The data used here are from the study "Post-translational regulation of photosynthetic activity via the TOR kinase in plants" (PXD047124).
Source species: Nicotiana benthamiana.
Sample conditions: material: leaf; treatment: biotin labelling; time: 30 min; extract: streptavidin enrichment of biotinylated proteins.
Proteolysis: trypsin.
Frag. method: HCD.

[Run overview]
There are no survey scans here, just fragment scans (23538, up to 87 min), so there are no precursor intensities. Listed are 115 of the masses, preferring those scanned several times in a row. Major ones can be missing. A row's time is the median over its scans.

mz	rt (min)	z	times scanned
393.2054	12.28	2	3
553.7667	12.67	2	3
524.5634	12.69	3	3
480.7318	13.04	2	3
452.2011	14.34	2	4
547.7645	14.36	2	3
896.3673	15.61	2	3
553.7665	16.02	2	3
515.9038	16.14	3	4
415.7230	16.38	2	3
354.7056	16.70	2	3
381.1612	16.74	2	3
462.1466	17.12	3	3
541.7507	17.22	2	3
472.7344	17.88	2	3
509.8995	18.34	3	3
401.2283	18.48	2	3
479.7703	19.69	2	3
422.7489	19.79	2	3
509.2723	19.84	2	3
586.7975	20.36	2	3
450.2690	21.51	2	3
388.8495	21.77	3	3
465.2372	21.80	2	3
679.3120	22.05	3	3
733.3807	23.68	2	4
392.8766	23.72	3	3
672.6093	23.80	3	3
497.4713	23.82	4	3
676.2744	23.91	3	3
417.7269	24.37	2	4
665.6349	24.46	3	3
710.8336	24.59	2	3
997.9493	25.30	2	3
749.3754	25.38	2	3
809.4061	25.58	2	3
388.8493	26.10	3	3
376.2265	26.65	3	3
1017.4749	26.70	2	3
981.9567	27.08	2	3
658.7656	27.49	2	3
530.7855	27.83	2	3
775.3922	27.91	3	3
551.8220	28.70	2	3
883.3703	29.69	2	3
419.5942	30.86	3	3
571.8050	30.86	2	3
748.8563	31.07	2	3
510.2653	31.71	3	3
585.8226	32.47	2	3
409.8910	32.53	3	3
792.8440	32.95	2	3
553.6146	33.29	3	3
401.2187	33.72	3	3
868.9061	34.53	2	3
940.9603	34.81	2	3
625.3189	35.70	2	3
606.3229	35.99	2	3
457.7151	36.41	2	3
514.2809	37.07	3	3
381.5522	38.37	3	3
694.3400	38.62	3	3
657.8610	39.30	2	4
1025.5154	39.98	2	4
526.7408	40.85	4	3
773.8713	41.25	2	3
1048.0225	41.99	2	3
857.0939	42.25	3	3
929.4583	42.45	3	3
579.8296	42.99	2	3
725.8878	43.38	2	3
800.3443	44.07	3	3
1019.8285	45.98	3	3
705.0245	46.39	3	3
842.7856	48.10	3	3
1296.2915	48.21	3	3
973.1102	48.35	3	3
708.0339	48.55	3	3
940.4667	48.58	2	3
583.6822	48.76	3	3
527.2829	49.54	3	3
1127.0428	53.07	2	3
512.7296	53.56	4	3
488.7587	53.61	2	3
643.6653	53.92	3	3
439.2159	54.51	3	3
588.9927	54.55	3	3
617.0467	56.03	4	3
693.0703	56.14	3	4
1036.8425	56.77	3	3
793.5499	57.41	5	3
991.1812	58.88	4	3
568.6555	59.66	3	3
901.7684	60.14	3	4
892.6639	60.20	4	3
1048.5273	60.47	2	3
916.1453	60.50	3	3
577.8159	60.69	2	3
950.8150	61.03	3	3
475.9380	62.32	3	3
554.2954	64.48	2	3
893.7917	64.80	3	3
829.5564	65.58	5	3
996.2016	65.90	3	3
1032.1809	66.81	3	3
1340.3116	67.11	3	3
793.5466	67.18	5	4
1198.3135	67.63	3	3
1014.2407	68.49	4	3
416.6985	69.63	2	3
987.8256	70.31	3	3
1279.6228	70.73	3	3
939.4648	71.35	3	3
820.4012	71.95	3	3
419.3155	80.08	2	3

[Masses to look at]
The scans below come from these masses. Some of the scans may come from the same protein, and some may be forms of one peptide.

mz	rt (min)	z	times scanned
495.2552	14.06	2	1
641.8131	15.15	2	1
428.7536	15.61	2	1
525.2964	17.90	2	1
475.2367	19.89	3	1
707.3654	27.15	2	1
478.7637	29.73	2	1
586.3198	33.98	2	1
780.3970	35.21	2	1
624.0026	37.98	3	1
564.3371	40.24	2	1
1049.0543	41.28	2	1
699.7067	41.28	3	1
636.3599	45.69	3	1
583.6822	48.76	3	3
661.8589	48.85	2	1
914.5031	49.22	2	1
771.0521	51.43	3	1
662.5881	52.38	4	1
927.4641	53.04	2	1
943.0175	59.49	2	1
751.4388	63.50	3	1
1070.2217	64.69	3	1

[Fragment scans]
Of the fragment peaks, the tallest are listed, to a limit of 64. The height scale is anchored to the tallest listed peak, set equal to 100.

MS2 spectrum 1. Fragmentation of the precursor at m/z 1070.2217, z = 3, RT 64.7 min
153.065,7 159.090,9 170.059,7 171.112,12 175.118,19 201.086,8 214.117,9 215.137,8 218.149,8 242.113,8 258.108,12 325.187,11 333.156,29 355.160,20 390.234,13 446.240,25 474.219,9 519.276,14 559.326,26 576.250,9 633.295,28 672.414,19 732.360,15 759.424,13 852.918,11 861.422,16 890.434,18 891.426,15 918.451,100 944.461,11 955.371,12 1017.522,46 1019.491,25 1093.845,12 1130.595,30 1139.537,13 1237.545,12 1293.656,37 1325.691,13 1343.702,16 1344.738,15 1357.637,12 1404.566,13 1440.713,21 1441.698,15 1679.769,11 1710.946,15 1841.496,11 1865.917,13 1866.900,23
Peptide candidates:
1. GFQLILSGELDGLPEQAFYLVGNIDEATAK [probable]
Protein: ATP synthase subunit beta, chloroplastic (atpB, Q3C1J5, Nicotiana sylvestris)
Fragment annotation: y2 218.149; y4 390.234; y5 519.276; y8 861.422; y9 918.451; y10 1017.522; y11 1130.595; y12 1293.656; y13 1440.713; y17 1865.917; y25++ 1325.691; b3 333.156; b4 446.240; b5 559.326; b6 672.414; b13 1343.702; int. GL 171.112; int. EA 201.086; int. EQ 258.108; int. PEQ 355.160

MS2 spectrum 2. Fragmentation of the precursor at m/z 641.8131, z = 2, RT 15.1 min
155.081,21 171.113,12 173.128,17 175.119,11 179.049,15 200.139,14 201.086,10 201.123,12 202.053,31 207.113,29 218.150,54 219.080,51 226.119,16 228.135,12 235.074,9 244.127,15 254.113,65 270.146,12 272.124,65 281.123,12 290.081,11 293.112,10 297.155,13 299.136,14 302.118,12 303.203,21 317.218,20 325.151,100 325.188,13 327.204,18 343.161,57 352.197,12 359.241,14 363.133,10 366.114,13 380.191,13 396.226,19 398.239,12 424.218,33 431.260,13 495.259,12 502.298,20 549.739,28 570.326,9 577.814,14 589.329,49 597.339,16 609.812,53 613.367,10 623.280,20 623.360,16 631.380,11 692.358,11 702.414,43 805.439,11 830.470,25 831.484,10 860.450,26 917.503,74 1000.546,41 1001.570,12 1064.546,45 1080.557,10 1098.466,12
Peptide candidates:
1. AM[Oxidation]M[Oxidation]SQLSAQGVK [confident]
Protein: Translational activator GCN1 isoform X1 (LOC104225374, A0A1U7WMG3, Nicotiana sylvestris)
Fragment annotation: y3 303.203; y4 431.260; y5 502.298; y6 589.329; y7 702.414; y8 830.470; y9 917.503; y10 1064.546; b2 219.080; b3 366.114; y10-CH4SO 1000.546; b2-CH4SO 155.081; b3-CH4SO 302.118; p-CH4SO++ 609.812; int. M[Oxidation]SQ 363.133

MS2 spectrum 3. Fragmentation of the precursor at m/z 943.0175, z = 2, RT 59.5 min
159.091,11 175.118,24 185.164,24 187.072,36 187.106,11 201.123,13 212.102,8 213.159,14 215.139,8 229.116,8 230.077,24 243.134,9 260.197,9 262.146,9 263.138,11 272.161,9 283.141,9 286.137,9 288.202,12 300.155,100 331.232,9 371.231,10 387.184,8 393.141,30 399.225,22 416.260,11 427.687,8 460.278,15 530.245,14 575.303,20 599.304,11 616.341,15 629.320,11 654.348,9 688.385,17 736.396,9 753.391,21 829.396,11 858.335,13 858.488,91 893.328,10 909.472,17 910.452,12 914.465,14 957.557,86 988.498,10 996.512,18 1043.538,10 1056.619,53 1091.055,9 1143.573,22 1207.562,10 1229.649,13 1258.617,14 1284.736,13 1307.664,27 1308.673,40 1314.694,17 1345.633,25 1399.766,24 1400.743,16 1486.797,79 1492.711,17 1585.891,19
Peptide candidates:
1. GELVSDDLVVGIIDEALK [probable]
Protein: adenylate kinase (LOC104223285, A0A1U7WEC6, Nicotiana sylvestris)
Fragment annotation: y2 260.197; y3 331.232; y4 460.278; y5 575.303; y6 688.385; y8 858.488; y9 957.557; y10 1056.619; y12 1284.736; y13 1399.766; y14 1486.797; y15 1585.891; b2 187.072; b3 300.155; b4 399.225; b8 829.396; b9-H2O 910.452; a3 272.161; a4 371.231; int. LV-CO 185.164; int. VS 187.106; int. DL-CO 201.123; int. LV 213.159; int. EL-CO 215.139; int. DL 229.116; int. EL 243.134

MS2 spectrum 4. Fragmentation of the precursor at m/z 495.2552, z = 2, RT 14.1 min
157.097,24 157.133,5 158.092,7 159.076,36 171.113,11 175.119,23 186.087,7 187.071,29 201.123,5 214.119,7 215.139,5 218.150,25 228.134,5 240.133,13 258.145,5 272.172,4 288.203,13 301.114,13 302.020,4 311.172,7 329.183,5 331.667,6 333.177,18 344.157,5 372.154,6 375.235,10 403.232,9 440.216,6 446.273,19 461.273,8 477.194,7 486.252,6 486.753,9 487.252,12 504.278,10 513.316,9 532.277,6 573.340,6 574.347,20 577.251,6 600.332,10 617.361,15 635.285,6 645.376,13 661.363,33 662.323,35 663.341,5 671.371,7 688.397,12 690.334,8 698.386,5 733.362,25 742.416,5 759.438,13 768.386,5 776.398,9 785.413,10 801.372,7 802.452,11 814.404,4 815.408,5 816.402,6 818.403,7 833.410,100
Peptide candidates:
1. GVGDSQASIR [confident]
Protein: Translational activator GCN1 isoform X1 (LOC104225374, A0A1U7WMG3, Nicotiana sylvestris)
Fragment annotation: y1 175.119; y2 288.203; y3 375.235; y4 446.273; y6 661.363; y8 833.410; b2 157.097; b3 214.119; y1-NH3 158.092; y8-H2O 815.408; p-H2O++ 486.252

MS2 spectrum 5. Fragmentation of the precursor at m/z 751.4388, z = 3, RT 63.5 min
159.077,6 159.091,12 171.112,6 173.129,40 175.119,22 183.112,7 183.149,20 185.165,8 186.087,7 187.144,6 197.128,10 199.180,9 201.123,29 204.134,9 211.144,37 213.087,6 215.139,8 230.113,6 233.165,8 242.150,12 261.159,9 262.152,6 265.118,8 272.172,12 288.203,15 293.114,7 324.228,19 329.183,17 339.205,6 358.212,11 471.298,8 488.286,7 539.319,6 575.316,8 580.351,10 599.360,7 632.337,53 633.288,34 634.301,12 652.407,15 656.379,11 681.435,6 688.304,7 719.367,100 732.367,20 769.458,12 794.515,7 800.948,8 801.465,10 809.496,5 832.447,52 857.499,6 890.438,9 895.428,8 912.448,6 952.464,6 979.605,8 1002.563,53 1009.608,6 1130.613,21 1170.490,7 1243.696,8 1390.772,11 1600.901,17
Peptide candidates: none found

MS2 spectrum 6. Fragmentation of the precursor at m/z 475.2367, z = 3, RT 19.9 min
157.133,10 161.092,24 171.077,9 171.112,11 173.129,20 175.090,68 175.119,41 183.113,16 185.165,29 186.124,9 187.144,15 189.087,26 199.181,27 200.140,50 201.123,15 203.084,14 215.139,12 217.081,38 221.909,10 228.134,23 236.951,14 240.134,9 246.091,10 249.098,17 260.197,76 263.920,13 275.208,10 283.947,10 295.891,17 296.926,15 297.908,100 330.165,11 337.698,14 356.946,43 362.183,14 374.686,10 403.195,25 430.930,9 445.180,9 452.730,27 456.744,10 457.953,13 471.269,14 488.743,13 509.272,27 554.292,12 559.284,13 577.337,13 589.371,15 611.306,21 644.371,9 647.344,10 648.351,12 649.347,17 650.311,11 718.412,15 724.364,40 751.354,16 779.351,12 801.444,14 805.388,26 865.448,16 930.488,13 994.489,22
Peptide candidates:
1. AMNLEM[Oxidation]ESNLKK [confident]
Protein: ATP synthase subunit beta, chloroplastic (atpB, Q3C1J5, Nicotiana sylvestris)
Fragment annotation: y2 275.208; y5 589.371; y6 718.412; y7 865.448; y8 994.489; y9++ 554.292; y10++ 611.306; b2 203.084; y7-CH4SO 801.444; y8-CH4SO 930.488; y8-H2O++ 488.743; a2 175.090

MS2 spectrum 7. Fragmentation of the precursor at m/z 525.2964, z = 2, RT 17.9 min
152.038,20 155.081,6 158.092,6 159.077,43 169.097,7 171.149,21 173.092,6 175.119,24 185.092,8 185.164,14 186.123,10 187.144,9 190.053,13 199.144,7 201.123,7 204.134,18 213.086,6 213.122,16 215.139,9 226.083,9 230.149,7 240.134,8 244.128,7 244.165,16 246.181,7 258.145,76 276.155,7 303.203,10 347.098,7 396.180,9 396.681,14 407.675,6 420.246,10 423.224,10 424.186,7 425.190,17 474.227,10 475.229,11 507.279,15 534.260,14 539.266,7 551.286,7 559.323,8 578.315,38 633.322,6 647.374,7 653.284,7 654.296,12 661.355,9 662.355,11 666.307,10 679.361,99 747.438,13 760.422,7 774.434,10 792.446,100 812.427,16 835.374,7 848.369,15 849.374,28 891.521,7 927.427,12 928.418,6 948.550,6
Peptide candidates:
1. TGVLTASSSVK [confident]
Protein: proline--tRNA ligase (LOC104236076, A0A1U7XF00, Nicotiana sylvestris)
Fragment annotation: y2 246.181; y4 420.246; y5 507.279; y6 578.315; y7 679.361; y8 792.446; y9 891.521; b2 159.077; b3 258.145; y7-H2O 661.355; y8-H2O 774.434; b3-H2O 240.134; a3 230.149; int. TA-H2O 155.081; int. TA 173.092; int. LT-CO 187.144; int. LT 215.139

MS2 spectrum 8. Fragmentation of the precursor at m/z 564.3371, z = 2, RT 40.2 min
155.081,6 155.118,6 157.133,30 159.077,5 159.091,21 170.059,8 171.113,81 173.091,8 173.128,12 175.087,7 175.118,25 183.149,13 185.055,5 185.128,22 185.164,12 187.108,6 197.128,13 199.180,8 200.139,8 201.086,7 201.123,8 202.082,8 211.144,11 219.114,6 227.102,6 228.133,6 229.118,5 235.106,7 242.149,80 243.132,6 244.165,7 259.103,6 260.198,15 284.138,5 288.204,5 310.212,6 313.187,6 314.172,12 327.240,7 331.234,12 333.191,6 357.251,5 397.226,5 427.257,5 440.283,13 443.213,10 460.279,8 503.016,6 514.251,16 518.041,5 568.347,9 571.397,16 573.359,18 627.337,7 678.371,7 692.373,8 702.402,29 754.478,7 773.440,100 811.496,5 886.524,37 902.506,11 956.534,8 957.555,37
Peptide candidates:
1. GLALAEIEALK [confident]
Protein: Tripeptidyl-peptidase 2 (LOC104243251, A0A1U7Y430, Nicotiana sylvestris)
Fragment annotation: y2 260.198; y3 331.234; y4 460.279; y5 573.359; y6 702.402; y7 773.440; y8 886.524; y9 957.555; b2 171.113; b3 242.149; int. LA-CO 157.133; int. AE-CO 173.091; int. LA 185.128; int. AE 201.086; int. EI 243.132; int. LAE 314.172; int. LAEI 427.257; int. AEIE 443.213

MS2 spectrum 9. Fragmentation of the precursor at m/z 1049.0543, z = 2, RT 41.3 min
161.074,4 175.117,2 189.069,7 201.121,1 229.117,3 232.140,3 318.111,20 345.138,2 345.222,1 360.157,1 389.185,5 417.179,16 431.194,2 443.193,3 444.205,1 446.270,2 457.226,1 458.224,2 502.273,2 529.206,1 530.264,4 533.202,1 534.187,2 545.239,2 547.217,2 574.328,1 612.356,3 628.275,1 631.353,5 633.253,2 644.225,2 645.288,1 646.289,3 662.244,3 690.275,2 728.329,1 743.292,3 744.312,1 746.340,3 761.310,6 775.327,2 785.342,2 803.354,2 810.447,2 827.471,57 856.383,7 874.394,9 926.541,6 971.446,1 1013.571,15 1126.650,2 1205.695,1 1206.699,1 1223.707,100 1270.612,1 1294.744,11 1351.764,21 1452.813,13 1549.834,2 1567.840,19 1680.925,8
Peptide candidates:
1. GMEVIDTGAPISVPVGGATLGR [confident]
Protein: ATP synthase subunit beta, chloroplastic (atpB, Q3C1J5, Nicotiana sylvestris)
Fragment annotation: y1 175.117; y2 232.140; y3 345.222; y4 446.270; y6 574.328; y7 631.353; y9 827.471; y10 926.541; y11 1013.571; y12 1126.650; y13 1223.707; y13++ 612.356; y14 1294.744; y15 1351.764; y16 1452.813; y17 1567.840; y18 1680.925; b2 189.069; b3 318.111; b4 417.179; b5 530.264; b6 645.288; b7 746.340; b8 803.354; b9 874.394; b10 971.446; y9-NH3 810.447; y13-H2O 1205.695; y17-H2O 1549.834; b7-H2O 728.329; b8-H2O 785.342; b9-H2O 856.383; a2 161.074; a4 389.185; int. IS 201.121; int. EV 229.117; int. DTGA 345.138; int. MEV 360.157; int. EVID 457.226; y13-H2O isotope 1206.699

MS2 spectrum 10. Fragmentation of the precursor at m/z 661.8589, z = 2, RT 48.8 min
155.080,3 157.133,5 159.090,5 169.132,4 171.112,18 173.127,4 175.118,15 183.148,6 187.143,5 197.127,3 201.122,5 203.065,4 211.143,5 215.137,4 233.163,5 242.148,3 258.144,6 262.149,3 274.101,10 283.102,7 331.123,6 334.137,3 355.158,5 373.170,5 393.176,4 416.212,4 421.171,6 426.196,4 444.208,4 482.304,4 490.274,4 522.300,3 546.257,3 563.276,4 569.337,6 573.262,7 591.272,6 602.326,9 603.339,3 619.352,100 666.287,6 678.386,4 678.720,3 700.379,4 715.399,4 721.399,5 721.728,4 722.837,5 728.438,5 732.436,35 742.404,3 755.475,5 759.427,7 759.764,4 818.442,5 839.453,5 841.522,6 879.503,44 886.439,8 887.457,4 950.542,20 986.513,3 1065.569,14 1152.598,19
Peptide candidates:
1. GLSDAFIPLFSR [confident]
Protein: Translational activator GCN1 isoform X1 (LOC104225374, A0A1U7WMG3, Nicotiana sylvestris)
Fragment annotation: y1 175.118; y2 262.149; y4 522.300; y5 619.352; y6 732.436; y7 879.503; y8 950.542; y9 1065.569; y10 1152.598; b2 171.112; b3 258.144; b4 373.170; b5 444.208; b6 591.272; y5-NH3 602.326; b4-H2O 355.158; b5-H2O 426.196; b6-H2O 573.262; a5 416.212; a6 563.276; int. LS-CO 173.127; int. IP-CO 183.148; int. LS 201.122; int. SD 203.065; int. IP 211.143; int. SDA 274.101; int. DAF 334.137; int. SDAF 421.171

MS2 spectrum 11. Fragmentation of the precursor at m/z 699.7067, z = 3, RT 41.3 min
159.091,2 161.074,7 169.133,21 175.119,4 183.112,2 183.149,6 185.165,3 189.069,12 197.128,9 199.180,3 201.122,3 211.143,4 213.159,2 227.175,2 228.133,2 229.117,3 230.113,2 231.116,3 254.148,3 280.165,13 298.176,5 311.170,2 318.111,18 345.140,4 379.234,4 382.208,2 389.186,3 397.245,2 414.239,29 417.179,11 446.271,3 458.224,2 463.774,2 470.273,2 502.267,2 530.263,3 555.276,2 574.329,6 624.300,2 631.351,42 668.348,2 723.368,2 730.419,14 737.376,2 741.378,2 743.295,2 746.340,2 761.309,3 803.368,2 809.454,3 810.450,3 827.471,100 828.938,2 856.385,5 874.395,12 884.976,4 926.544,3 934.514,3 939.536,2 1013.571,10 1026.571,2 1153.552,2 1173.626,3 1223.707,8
Same neutral mass as scan 9, at another charge and at about the same time. Recurring here: scan 9's y1, y4, y6, y7, y9, y10, y11 and y13.
Peptide candidates:
1. GMEVIDTGAPISVPVGGATLGR [confident]
Protein: ATP synthase subunit beta, chloroplastic (atpB, Q3C1J5, Nicotiana sylvestris)
Fragment annotation: y1 175.119; y4 446.271; y6 574.329; y7 631.351; y8 730.419; y9 827.471; y9++ 414.239; y10 926.544; y10++ 463.774; y11 1013.571; y13 1223.707; b2 189.069; b3 318.111; b4 417.179; b5 530.263; b7 746.340; b9 874.395; y9-H2O 809.454; y9-NH3 810.450; b9-H2O 856.385; b12-H2O 1153.552; a2 161.074; a4 389.186; a5 502.267; int. VP-CO 169.133; int. IS-H2O 183.112; int. PI-CO 183.149; int. VI-CO 185.165; int. VP 197.128; int. IS 201.122; int. PI 211.143; int. VI 213.159; int. EV 229.117; int. TGA 230.113; int. PVG 254.148; int. PIS-H2O 280.165; int. PIS 298.176; int. PVGG 311.170; int. DTGA 345.140; int. PVGGA 382.208; int. PISV 397.245

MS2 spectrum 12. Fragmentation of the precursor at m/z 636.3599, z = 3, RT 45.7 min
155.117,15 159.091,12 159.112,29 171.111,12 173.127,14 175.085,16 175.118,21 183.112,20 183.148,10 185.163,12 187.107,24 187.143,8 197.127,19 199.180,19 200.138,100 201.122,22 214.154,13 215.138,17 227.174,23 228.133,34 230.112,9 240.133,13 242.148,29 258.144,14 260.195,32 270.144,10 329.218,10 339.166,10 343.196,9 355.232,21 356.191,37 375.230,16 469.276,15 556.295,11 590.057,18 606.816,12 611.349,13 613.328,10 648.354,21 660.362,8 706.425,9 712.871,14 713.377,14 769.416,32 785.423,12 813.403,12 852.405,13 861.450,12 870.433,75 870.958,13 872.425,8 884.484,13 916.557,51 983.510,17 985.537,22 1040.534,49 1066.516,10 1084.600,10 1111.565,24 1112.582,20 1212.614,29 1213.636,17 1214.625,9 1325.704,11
Peptide candidates:
1. NLQLLLTAGIGSDHVDLK [confident]
Protein: Formate dehydrogenase, mitochondrial (LOC104237658, A0A1U7XGZ3, Nicotiana sylvestris)
Fragment annotation: y2 260.195; y3 375.230; y5 611.349; y7 813.403; y8 870.433; y9 983.510; y10 1040.534; y11 1111.565; y11++ 556.295; y12 1212.614; y12++ 606.816; y13 1325.704; b2 228.133; b3 356.191; b4 469.276; y8-H2O 852.405; b3-NH3 339.166; a2 200.138; int. GI 171.111; int. LT-CO 187.143; int. LT-H2O 197.127; int. LL-CO 199.180; int. LQ-CO 214.154; int. LT 215.138; int. LL 227.174; int. TAG 230.112; int. IGS-H2O 240.133; int. LQ 242.148; int. IGS 258.144; int. LTAG 343.196; int. LQL 355.232

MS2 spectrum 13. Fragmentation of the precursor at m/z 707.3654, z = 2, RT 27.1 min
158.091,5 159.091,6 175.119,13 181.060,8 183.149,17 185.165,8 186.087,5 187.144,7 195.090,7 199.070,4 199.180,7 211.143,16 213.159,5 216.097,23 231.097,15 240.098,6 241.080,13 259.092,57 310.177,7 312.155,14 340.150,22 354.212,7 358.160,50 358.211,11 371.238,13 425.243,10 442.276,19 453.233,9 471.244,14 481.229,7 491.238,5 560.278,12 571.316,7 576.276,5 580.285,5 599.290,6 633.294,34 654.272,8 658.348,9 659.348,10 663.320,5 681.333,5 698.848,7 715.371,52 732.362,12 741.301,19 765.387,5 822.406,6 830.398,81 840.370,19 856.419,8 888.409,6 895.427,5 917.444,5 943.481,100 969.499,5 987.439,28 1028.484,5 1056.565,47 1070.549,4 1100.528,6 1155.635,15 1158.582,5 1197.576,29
Peptide candidates:
1. EEVILDGSEAPVR [confident]
Protein: Tripeptidyl-peptidase 2 (LOC104243251, A0A1U7Y430, Nicotiana sylvestris)
Fragment annotation: y1 175.119; y3 371.238; y4 442.276; y5 571.316; y6 658.348; y7 715.371; y8 830.398; y9 943.481; y10 1056.565; y11 1155.635; b2 259.092; b3 358.160; b4 471.244; y1-NH3 158.091; y3-NH3 354.212; b2-H2O 241.080; b3-H2O 340.150; b4-H2O 453.233; a2 231.097; p-NH3++ 698.848; int. VI-CO 185.165; int. VI 213.159

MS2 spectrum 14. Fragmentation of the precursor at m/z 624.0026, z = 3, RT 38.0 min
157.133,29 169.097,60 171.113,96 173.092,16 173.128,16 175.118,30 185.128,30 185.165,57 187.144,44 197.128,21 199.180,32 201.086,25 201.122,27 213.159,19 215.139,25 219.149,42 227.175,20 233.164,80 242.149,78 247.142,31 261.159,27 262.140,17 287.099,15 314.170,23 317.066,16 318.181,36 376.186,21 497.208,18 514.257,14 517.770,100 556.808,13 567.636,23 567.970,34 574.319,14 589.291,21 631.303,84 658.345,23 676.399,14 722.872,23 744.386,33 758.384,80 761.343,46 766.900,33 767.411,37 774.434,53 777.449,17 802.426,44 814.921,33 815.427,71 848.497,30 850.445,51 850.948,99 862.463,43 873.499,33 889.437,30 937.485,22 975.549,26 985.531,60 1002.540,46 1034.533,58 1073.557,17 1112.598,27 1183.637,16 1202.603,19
Compared with scan 8, this peptide measures about 742.33 Da heavier. Recurring here: scan 8's b2 and b3. Shifted by that mass: scan 8's y3 to 1073.557 (y10 here), y4 to 1202.603 (y11 here).
Peptide candidates:
1. GLALAEIEALKGDNNVDK [confident]
Protein: Tripeptidyl-peptidase 2 (LOC104243251, A0A1U7Y430, Nicotiana sylvestris)
Fragment annotation: y2 262.140; y5 589.291; y7 761.343; y8 889.437; y10 1073.557; y11 1202.603; y12++ 658.345; y13++ 722.872; y14++ 758.384; y15++ 814.921; y16++ 850.445; b2 171.113; b3 242.149; int. GDN 287.099; int. LAE 314.170; y16++ isotope 850.948
Probably co-isolated: VFEVSLADLQK (2+), giving b2 247.142; b3 376.186; y5 574.319; y7 774.434; y8 873.499; y9 1002.540

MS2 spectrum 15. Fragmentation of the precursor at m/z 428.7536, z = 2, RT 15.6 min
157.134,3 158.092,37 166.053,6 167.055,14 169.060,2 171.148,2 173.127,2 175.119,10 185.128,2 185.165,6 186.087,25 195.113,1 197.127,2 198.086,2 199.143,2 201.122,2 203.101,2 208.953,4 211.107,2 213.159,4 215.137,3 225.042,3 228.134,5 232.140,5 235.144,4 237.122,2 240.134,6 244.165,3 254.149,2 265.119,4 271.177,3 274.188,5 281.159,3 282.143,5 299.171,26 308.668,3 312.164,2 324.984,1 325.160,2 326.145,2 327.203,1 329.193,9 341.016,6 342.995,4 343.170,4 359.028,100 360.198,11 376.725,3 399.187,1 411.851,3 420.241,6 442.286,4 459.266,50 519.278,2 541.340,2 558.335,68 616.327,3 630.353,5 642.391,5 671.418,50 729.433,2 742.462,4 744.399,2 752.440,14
Peptide candidates:
1. NALVVQGR [confident]
Protein: ATP synthase subunit beta, chloroplastic (atpB, Q3C1J5, Nicotiana sylvestris)
Fragment annotation: y1 175.119; y2 232.140; y3 360.198; y4 459.266; y5 558.335; y6 671.418; y7 742.462; b2 186.087; b3 299.171; y3-NH3 343.170; b2-NH3 169.060; b3-H2O 281.159; b3-NH3 282.143; a2 158.092; a3 271.177; p-NH3++ 420.241; int. AL-CO 157.134; int. VV-CO 171.148; int. AL 185.128; int. LV-CO 185.165; int. VV 199.143; int. LV 213.159; int. VQ 228.134; int. VVQ 327.203

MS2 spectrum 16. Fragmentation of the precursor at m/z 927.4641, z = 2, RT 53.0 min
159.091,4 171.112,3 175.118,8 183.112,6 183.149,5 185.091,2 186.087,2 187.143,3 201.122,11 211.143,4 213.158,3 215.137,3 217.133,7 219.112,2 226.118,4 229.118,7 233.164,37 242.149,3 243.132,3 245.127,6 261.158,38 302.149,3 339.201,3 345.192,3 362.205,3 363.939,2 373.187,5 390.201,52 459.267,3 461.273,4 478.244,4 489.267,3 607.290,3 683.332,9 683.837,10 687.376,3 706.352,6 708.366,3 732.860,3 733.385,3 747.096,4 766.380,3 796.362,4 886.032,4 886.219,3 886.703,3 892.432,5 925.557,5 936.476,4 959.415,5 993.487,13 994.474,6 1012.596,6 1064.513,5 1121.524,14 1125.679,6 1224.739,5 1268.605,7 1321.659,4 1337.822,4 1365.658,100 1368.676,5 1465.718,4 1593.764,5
Peptide candidates:
1. FIEVPFGATWVEATMR [confident]
Protein: Tripeptidyl-peptidase 2 (LOC104243251, A0A1U7Y430, Nicotiana sylvestris)
Fragment annotation: y1 175.118; y4 478.244; y5 607.290; y6 706.352; y7 892.432; y8 993.487; y9 1064.513; y10 1121.524; y11 1268.605; y12 1365.658; y12++ 683.332; y13++ 732.860; y14 1593.764; b2 261.158; b3 390.201; b4 489.267; b6 733.385; a2 233.164; a3 362.205; a4 461.273; int. EV-CO 201.122; int. IE-CO 215.137; int. PF-CO 217.133; int. EV 229.118; int. IE 243.132; int. PF 245.127; int. PFG 302.149; int. PFGA 373.187; immonium W 159.091; y12++ isotope 683.837
Probably co-isolated: STQEAIVLSPWVALAIR (2+), giving y8 925.557; y10 1125.679; y11 1224.739; y12 1337.822

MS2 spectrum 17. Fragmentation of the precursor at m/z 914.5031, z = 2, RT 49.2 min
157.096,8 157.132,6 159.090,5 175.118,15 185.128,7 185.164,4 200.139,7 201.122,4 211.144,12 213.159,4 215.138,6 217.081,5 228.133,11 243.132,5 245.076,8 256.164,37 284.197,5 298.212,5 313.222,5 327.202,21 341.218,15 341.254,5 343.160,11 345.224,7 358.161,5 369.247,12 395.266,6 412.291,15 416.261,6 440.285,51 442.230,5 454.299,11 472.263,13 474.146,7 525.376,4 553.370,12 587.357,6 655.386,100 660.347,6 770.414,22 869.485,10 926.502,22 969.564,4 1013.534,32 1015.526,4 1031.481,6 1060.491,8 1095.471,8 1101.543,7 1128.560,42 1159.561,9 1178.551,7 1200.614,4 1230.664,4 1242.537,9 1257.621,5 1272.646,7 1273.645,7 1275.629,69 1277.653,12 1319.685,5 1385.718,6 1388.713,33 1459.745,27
Peptide candidates:
1. GVVIAIFDSGVDPAAAGLR [confident]
Protein: a variant or close relative of Tripeptidyl-peptidase 2 (LOC104243251, A0A1U7Y430, Nicotiana sylvestris)
Fragment annotation: y1 175.118; y3 345.224; y4 416.261; y7 655.386; y8 770.414; y9 869.485; y10 926.502; y11 1013.534; y12 1128.560; y13 1275.629; y14 1388.713; y15 1459.745; b2 157.096; b3 256.164; b4 369.247; b5 440.285; b6 553.370; y13-H2O 1257.621; a4 341.254; a5 412.291; a6 525.376; int. IA-CO 157.132; int. IA 185.128; int. VI-CO 185.164; int. VI 213.159; int. VIA 284.197; int. IAI 298.212

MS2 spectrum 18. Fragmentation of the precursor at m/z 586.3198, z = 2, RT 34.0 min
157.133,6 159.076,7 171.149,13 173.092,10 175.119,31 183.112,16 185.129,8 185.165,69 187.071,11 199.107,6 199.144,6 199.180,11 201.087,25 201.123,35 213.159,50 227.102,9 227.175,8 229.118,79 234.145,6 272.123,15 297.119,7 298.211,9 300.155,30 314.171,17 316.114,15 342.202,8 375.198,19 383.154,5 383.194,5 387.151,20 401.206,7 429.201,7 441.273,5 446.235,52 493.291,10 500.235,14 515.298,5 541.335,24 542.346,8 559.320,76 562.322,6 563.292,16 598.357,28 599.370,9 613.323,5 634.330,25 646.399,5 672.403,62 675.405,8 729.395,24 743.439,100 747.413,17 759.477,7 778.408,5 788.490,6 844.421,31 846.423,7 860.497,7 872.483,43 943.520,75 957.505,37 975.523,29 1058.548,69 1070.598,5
Peptide candidates:
1. IDAEALLAAER [confident]
Protein: Tripeptidyl-peptidase 2 (LOC104243251, A0A1U7Y430, Nicotiana sylvestris)
Fragment annotation: y1 175.119; y3 375.198; y4 446.235; y5 559.320; y6 672.403; y7 743.439; y8 872.483; y9 943.520; y10 1058.548; b2 229.118; b3 300.155; b4 429.201; b5 500.235; b6 613.323; a2 201.123; int. AL-CO 157.133; int. DA-CO 159.076; int. AE-CO 173.092; int. AL 185.129; int. DA 187.071; int. LL-CO 199.180; int. AE 201.087; int. LL 227.175; int. AEA 272.123; int. ALL 298.211; int. EAL 314.171; int. DAE 316.114; int. DAEA 387.151
Probably co-isolated: VLLDMGPPISK (2+), giving b2 213.159; y2 234.145; b4 441.273; y5 541.335; y6 598.357; y7 729.395; y8 844.421; y9 957.505; y10 1070.598

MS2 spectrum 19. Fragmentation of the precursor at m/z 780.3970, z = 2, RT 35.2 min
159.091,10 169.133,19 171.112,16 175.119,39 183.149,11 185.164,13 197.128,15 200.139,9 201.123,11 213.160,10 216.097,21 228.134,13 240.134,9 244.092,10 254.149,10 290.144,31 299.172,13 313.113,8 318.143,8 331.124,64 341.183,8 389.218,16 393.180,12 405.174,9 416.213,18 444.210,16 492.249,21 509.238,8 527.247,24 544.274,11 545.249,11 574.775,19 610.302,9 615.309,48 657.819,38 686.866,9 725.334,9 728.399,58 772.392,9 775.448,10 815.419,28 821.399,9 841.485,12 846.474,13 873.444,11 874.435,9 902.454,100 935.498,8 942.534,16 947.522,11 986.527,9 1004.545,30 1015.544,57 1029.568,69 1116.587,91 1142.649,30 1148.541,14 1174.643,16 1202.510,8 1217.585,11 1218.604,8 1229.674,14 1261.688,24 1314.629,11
Peptide candidates:
1. SGADITISSLPIDDR [confident]
Protein: Glucose-1-phosphate adenylyltransferase (LOC104212497, A0A1U7UVM1, Nicotiana sylvestris)
Fragment annotation: y1 175.119; y2 290.144; y3 405.174; y5 615.309; y6 728.399; y7 815.419; y8 902.454; y9 1015.544; y10 1116.587; y11 1229.674; b3 216.097; b4 331.124; b5 444.210; b6 545.249; b4-H2O 313.113; b6-H2O 527.247; a5 416.213; int. IS 201.123; int. GAD 244.092

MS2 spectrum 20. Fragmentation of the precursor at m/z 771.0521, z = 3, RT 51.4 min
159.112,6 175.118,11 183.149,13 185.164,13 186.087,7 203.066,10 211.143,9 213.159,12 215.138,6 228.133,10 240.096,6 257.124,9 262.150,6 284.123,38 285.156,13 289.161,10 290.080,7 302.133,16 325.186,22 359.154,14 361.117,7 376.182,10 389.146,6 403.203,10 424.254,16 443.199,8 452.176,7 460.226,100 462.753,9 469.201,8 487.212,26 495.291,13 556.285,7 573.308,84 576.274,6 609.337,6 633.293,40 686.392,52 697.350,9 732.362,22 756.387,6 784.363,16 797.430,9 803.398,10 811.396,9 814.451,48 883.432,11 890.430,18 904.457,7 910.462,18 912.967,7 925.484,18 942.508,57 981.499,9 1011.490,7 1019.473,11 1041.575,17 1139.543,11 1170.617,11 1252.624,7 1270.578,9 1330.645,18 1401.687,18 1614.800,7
Peptide candidates:
1. DSVGQPINVAC[Carbamidomethyl]EVQQLLGNNR [confident]
Protein: ATP synthase subunit beta, chloroplastic (atpB, Q3C1J5, Nicotiana sylvestris)
Fragment annotation: y1 175.118; y2 289.161; y3 403.203; y4 460.226; y5 573.308; y6 686.392; y7 814.451; y8 942.508; y9 1041.575; y10 1170.617; y11 1330.645; y12 1401.687; y14 1614.800; y16++ 912.967; b2 203.066; b3 302.133; b4 359.154; b5 487.212; b7 697.350; b8 811.396; b9 910.462; b10 981.499; b12 1270.578; y4-NH3 443.199; y5-NH3 556.285; y7-NH3 797.430; y8-NH3 925.484; y16-NH3++ 904.457; b3-H2O 284.123; b5-H2O 469.201; int. PI-CO 183.149; int. GQ 186.087; int. PI 211.143; int. IN 228.133; int. QQ 257.124; int. VGQ 285.156; int. C[Carbamidomethyl]E 290.080; int. PIN 325.186; int. AC[Carbamidomethyl]E 361.117; int. C[Carbamidomethyl]EV 389.146; int. PINV 424.254; int. PINVA 495.291

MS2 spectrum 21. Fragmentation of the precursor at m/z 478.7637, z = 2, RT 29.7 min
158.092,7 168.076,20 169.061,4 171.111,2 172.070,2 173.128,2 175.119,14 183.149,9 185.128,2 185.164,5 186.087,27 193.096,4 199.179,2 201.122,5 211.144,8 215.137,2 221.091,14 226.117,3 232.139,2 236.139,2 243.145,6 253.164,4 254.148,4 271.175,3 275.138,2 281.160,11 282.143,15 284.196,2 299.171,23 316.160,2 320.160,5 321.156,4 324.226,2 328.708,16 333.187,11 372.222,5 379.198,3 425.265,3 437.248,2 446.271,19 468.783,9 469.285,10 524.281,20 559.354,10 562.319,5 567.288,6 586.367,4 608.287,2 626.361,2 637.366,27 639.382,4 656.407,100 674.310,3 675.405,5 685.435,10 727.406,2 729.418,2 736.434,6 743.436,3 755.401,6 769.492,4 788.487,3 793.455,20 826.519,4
Peptide candidates:
1. YGVLSVYR [confident]
Protein: Tripeptidyl-peptidase 2 (LOC104243251, A0A1U7Y430, Nicotiana sylvestris)
Fragment annotation: y1 175.119; y3 437.248; y4 524.281; y5 637.366; y6 736.434; y7 793.455; b2 221.091; b3 320.160; y1-NH3 158.092; y2-NH3 321.156; a2 193.096
Probably co-isolated: QGIPLITGR (2+), giving b2 186.087; y2 232.139; b3 299.171; y3 333.187; y4 446.271; y5 559.354; y6 656.407; y7 769.492

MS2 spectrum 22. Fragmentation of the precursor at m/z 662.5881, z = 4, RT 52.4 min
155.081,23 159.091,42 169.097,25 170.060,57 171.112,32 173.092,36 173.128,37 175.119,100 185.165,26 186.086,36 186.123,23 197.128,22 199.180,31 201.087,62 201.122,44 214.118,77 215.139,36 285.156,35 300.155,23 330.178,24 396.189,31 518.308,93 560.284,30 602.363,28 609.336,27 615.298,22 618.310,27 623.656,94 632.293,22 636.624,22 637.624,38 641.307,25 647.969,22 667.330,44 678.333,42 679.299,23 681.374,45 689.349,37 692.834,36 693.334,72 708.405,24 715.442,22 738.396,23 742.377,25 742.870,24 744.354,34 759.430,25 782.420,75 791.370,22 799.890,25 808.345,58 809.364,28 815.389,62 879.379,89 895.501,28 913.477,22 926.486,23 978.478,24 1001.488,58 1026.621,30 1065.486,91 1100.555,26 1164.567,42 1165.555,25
Peptide candidates:
1. AAAAAGLTVAEVTGSNVVSVAEDELM[Oxidation]R [probable]
Protein: Formate dehydrogenase, mitochondrial (LOC104237658, A0A1U7XGZ3, Nicotiana sylvestris)
Fragment annotation: y1 175.119; y5 679.299; y6 808.345; y7 879.379; y9 1065.486; y10 1164.567; y12++ 689.349; b3 214.118; b4 285.156; b11 926.486; y6-CH4SO 744.354; y7-CH4SO 815.389; y9-CH4SO 1001.488; y10-CH4SO 1100.555; b8-H2O 609.336; b9-H2O 708.405; a3 186.123; int. VAE 300.155

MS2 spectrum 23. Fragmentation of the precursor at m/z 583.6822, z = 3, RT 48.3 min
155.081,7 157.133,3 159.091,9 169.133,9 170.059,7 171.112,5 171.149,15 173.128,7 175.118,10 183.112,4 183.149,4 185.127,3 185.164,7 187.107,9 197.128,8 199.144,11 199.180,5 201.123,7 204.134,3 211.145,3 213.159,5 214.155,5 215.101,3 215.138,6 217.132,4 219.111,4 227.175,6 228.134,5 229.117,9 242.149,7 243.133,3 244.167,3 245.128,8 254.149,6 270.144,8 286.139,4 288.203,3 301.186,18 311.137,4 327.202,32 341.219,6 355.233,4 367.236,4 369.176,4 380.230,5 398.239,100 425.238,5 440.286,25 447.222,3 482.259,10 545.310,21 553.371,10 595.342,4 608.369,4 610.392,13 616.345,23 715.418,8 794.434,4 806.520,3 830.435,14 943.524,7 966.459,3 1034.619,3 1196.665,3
Peptide candidates:
1. VVQIIGPVLDVAFPPGK [confident]
Protein: ATP synthase subunit beta, chloroplastic (atpB, Q3C1J5, Nicotiana sylvestris)
Fragment annotation: y2 204.134; y3 301.186; y4 398.239; y5 545.310; y6 616.345; y7 715.418; y8 830.435; y9 943.524; y12 1196.665; b2 199.144; b3 327.202; b4 440.286; b5 553.371; b6 610.392; b8 806.520; b10 1034.619; y2-NH3 187.107; y4-H2O 380.230; a2 171.149; int. GP 155.081; int. PV-CO 169.133; int. IG 171.112; int. VL-CO 185.164; int. PV 197.128; int. II-CO 199.180; int. LD-CO 201.123; int. VL 213.159; int. QI-CO 214.155; int. DV 215.101; int. FP-CO 217.132; int. AF 219.111; int. II 227.175; int. VQ 228.134; int. LD 229.117; int. QI 242.149; int. FP 245.128; int. GPV 254.149; int. DVA 286.139; int. VQI 341.219; int. QII 355.233; int. IGPV 367.236; int. PVLD 425.238; int. PVLDVA 595.342

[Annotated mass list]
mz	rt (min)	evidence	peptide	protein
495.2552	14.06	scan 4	GVGDSQASIR	Translational activator GCN1 isoform X1 (A0A1U7WMG3)
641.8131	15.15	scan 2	AM[Oxidation]M[Oxidation]SQLSAQGVK	Translational activator GCN1 isoform X1 (A0A1U7WMG3)
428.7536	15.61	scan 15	NALVVQGR	atpB
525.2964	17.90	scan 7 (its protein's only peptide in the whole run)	TGVLTASSSVK	proline--tRNA ligase (A0A1U7XF00) (rests on one peptide)
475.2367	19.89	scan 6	AMNLEM[Oxidation]ESNLKK	atpB
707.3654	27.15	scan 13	EEVILDGSEAPVR	Tripeptidyl-peptidase 2 (A0A1U7Y430)
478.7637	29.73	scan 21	YGVLSVYR	Tripeptidyl-peptidase 2 (A0A1U7Y430)
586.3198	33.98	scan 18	IDAEALLAAER	Tripeptidyl-peptidase 2 (A0A1U7Y430)
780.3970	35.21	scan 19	SGADITISSLPIDDR	Glucose-1-phosphate adenylyltransferase (A0A1U7UVM1)
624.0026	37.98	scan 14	GLALAEIEALKGDNNVDK	Tripeptidyl-peptidase 2 (A0A1U7Y430)
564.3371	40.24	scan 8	GLALAEIEALK	Tripeptidyl-peptidase 2 (A0A1U7Y430)
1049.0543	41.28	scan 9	GMEVIDTGAPISVPVGGATLGR	atpB
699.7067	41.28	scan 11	GMEVIDTGAPISVPVGGATLGR	atpB
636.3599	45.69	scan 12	NLQLLLTAGIGSDHVDLK	Formate dehydrogenase, mitochondrial (A0A1U7XGZ3)
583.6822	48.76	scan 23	VVQIIGPVLDVAFPPGK	atpB
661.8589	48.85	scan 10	GLSDAFIPLFSR	Translational activator GCN1 isoform X1 (A0A1U7WMG3)
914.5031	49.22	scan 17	GVVIAIFDSGVDPAAAGLR	a variant or close relative of Tripeptidyl-peptidase 2 (A0A1U7Y430)
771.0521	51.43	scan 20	DSVGQPINVAC[Carbamidomethyl]EVQQLLGNNR	atpB
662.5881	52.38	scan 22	AAAAAGLTVAEVTGSNVVSVAEDELM[Oxidation]R	Formate dehydrogenase, mitochondrial (A0A1U7XGZ3)
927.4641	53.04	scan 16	FIEVPFGATWVEATMR	Tripeptidyl-peptidase 2 (A0A1U7Y430)
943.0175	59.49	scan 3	GELVSDDLVVGIIDEALK	adenylate kinase (A0A1U7WEC6)
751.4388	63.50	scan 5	not assigned	-
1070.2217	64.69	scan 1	GFQLILSGELDGLPEQAFYLVGNIDEATAK	atpB

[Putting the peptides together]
- Scans 1, 6, 9, 11, 15, 20 and 23: 6 peptides of ATP synthase subunit beta, chloroplastic (atpB, Q3C1J5, Nicotiana sylvestris). These scans cover residues 23-39, 45-73, 88-109 and 457-498 of its 498 residues.
- Scans 2, 4 and 10: 3 peptides of Translational activator GCN1 isoform X1 (LOC104225374, A0A1U7WMG3, Nicotiana sylvestris). These scans cover residues 229-240, 1461-1472 and 2135-2144 of its 2648 residues.
- Scans 8, 13, 14, 16, 17, 18 and 21: 7 peptides of Tripeptidyl-peptidase 2 (LOC104243251, A0A1U7Y430, Nicotiana sylvestris) or of its close relatives.
- Scans 12 and 22: 2 peptides of Formate dehydrogenase, mitochondrial (LOC104237658, A0A1U7XGZ3, Nicotiana sylvestris). These scans cover residues 120-164 of its 385 residues.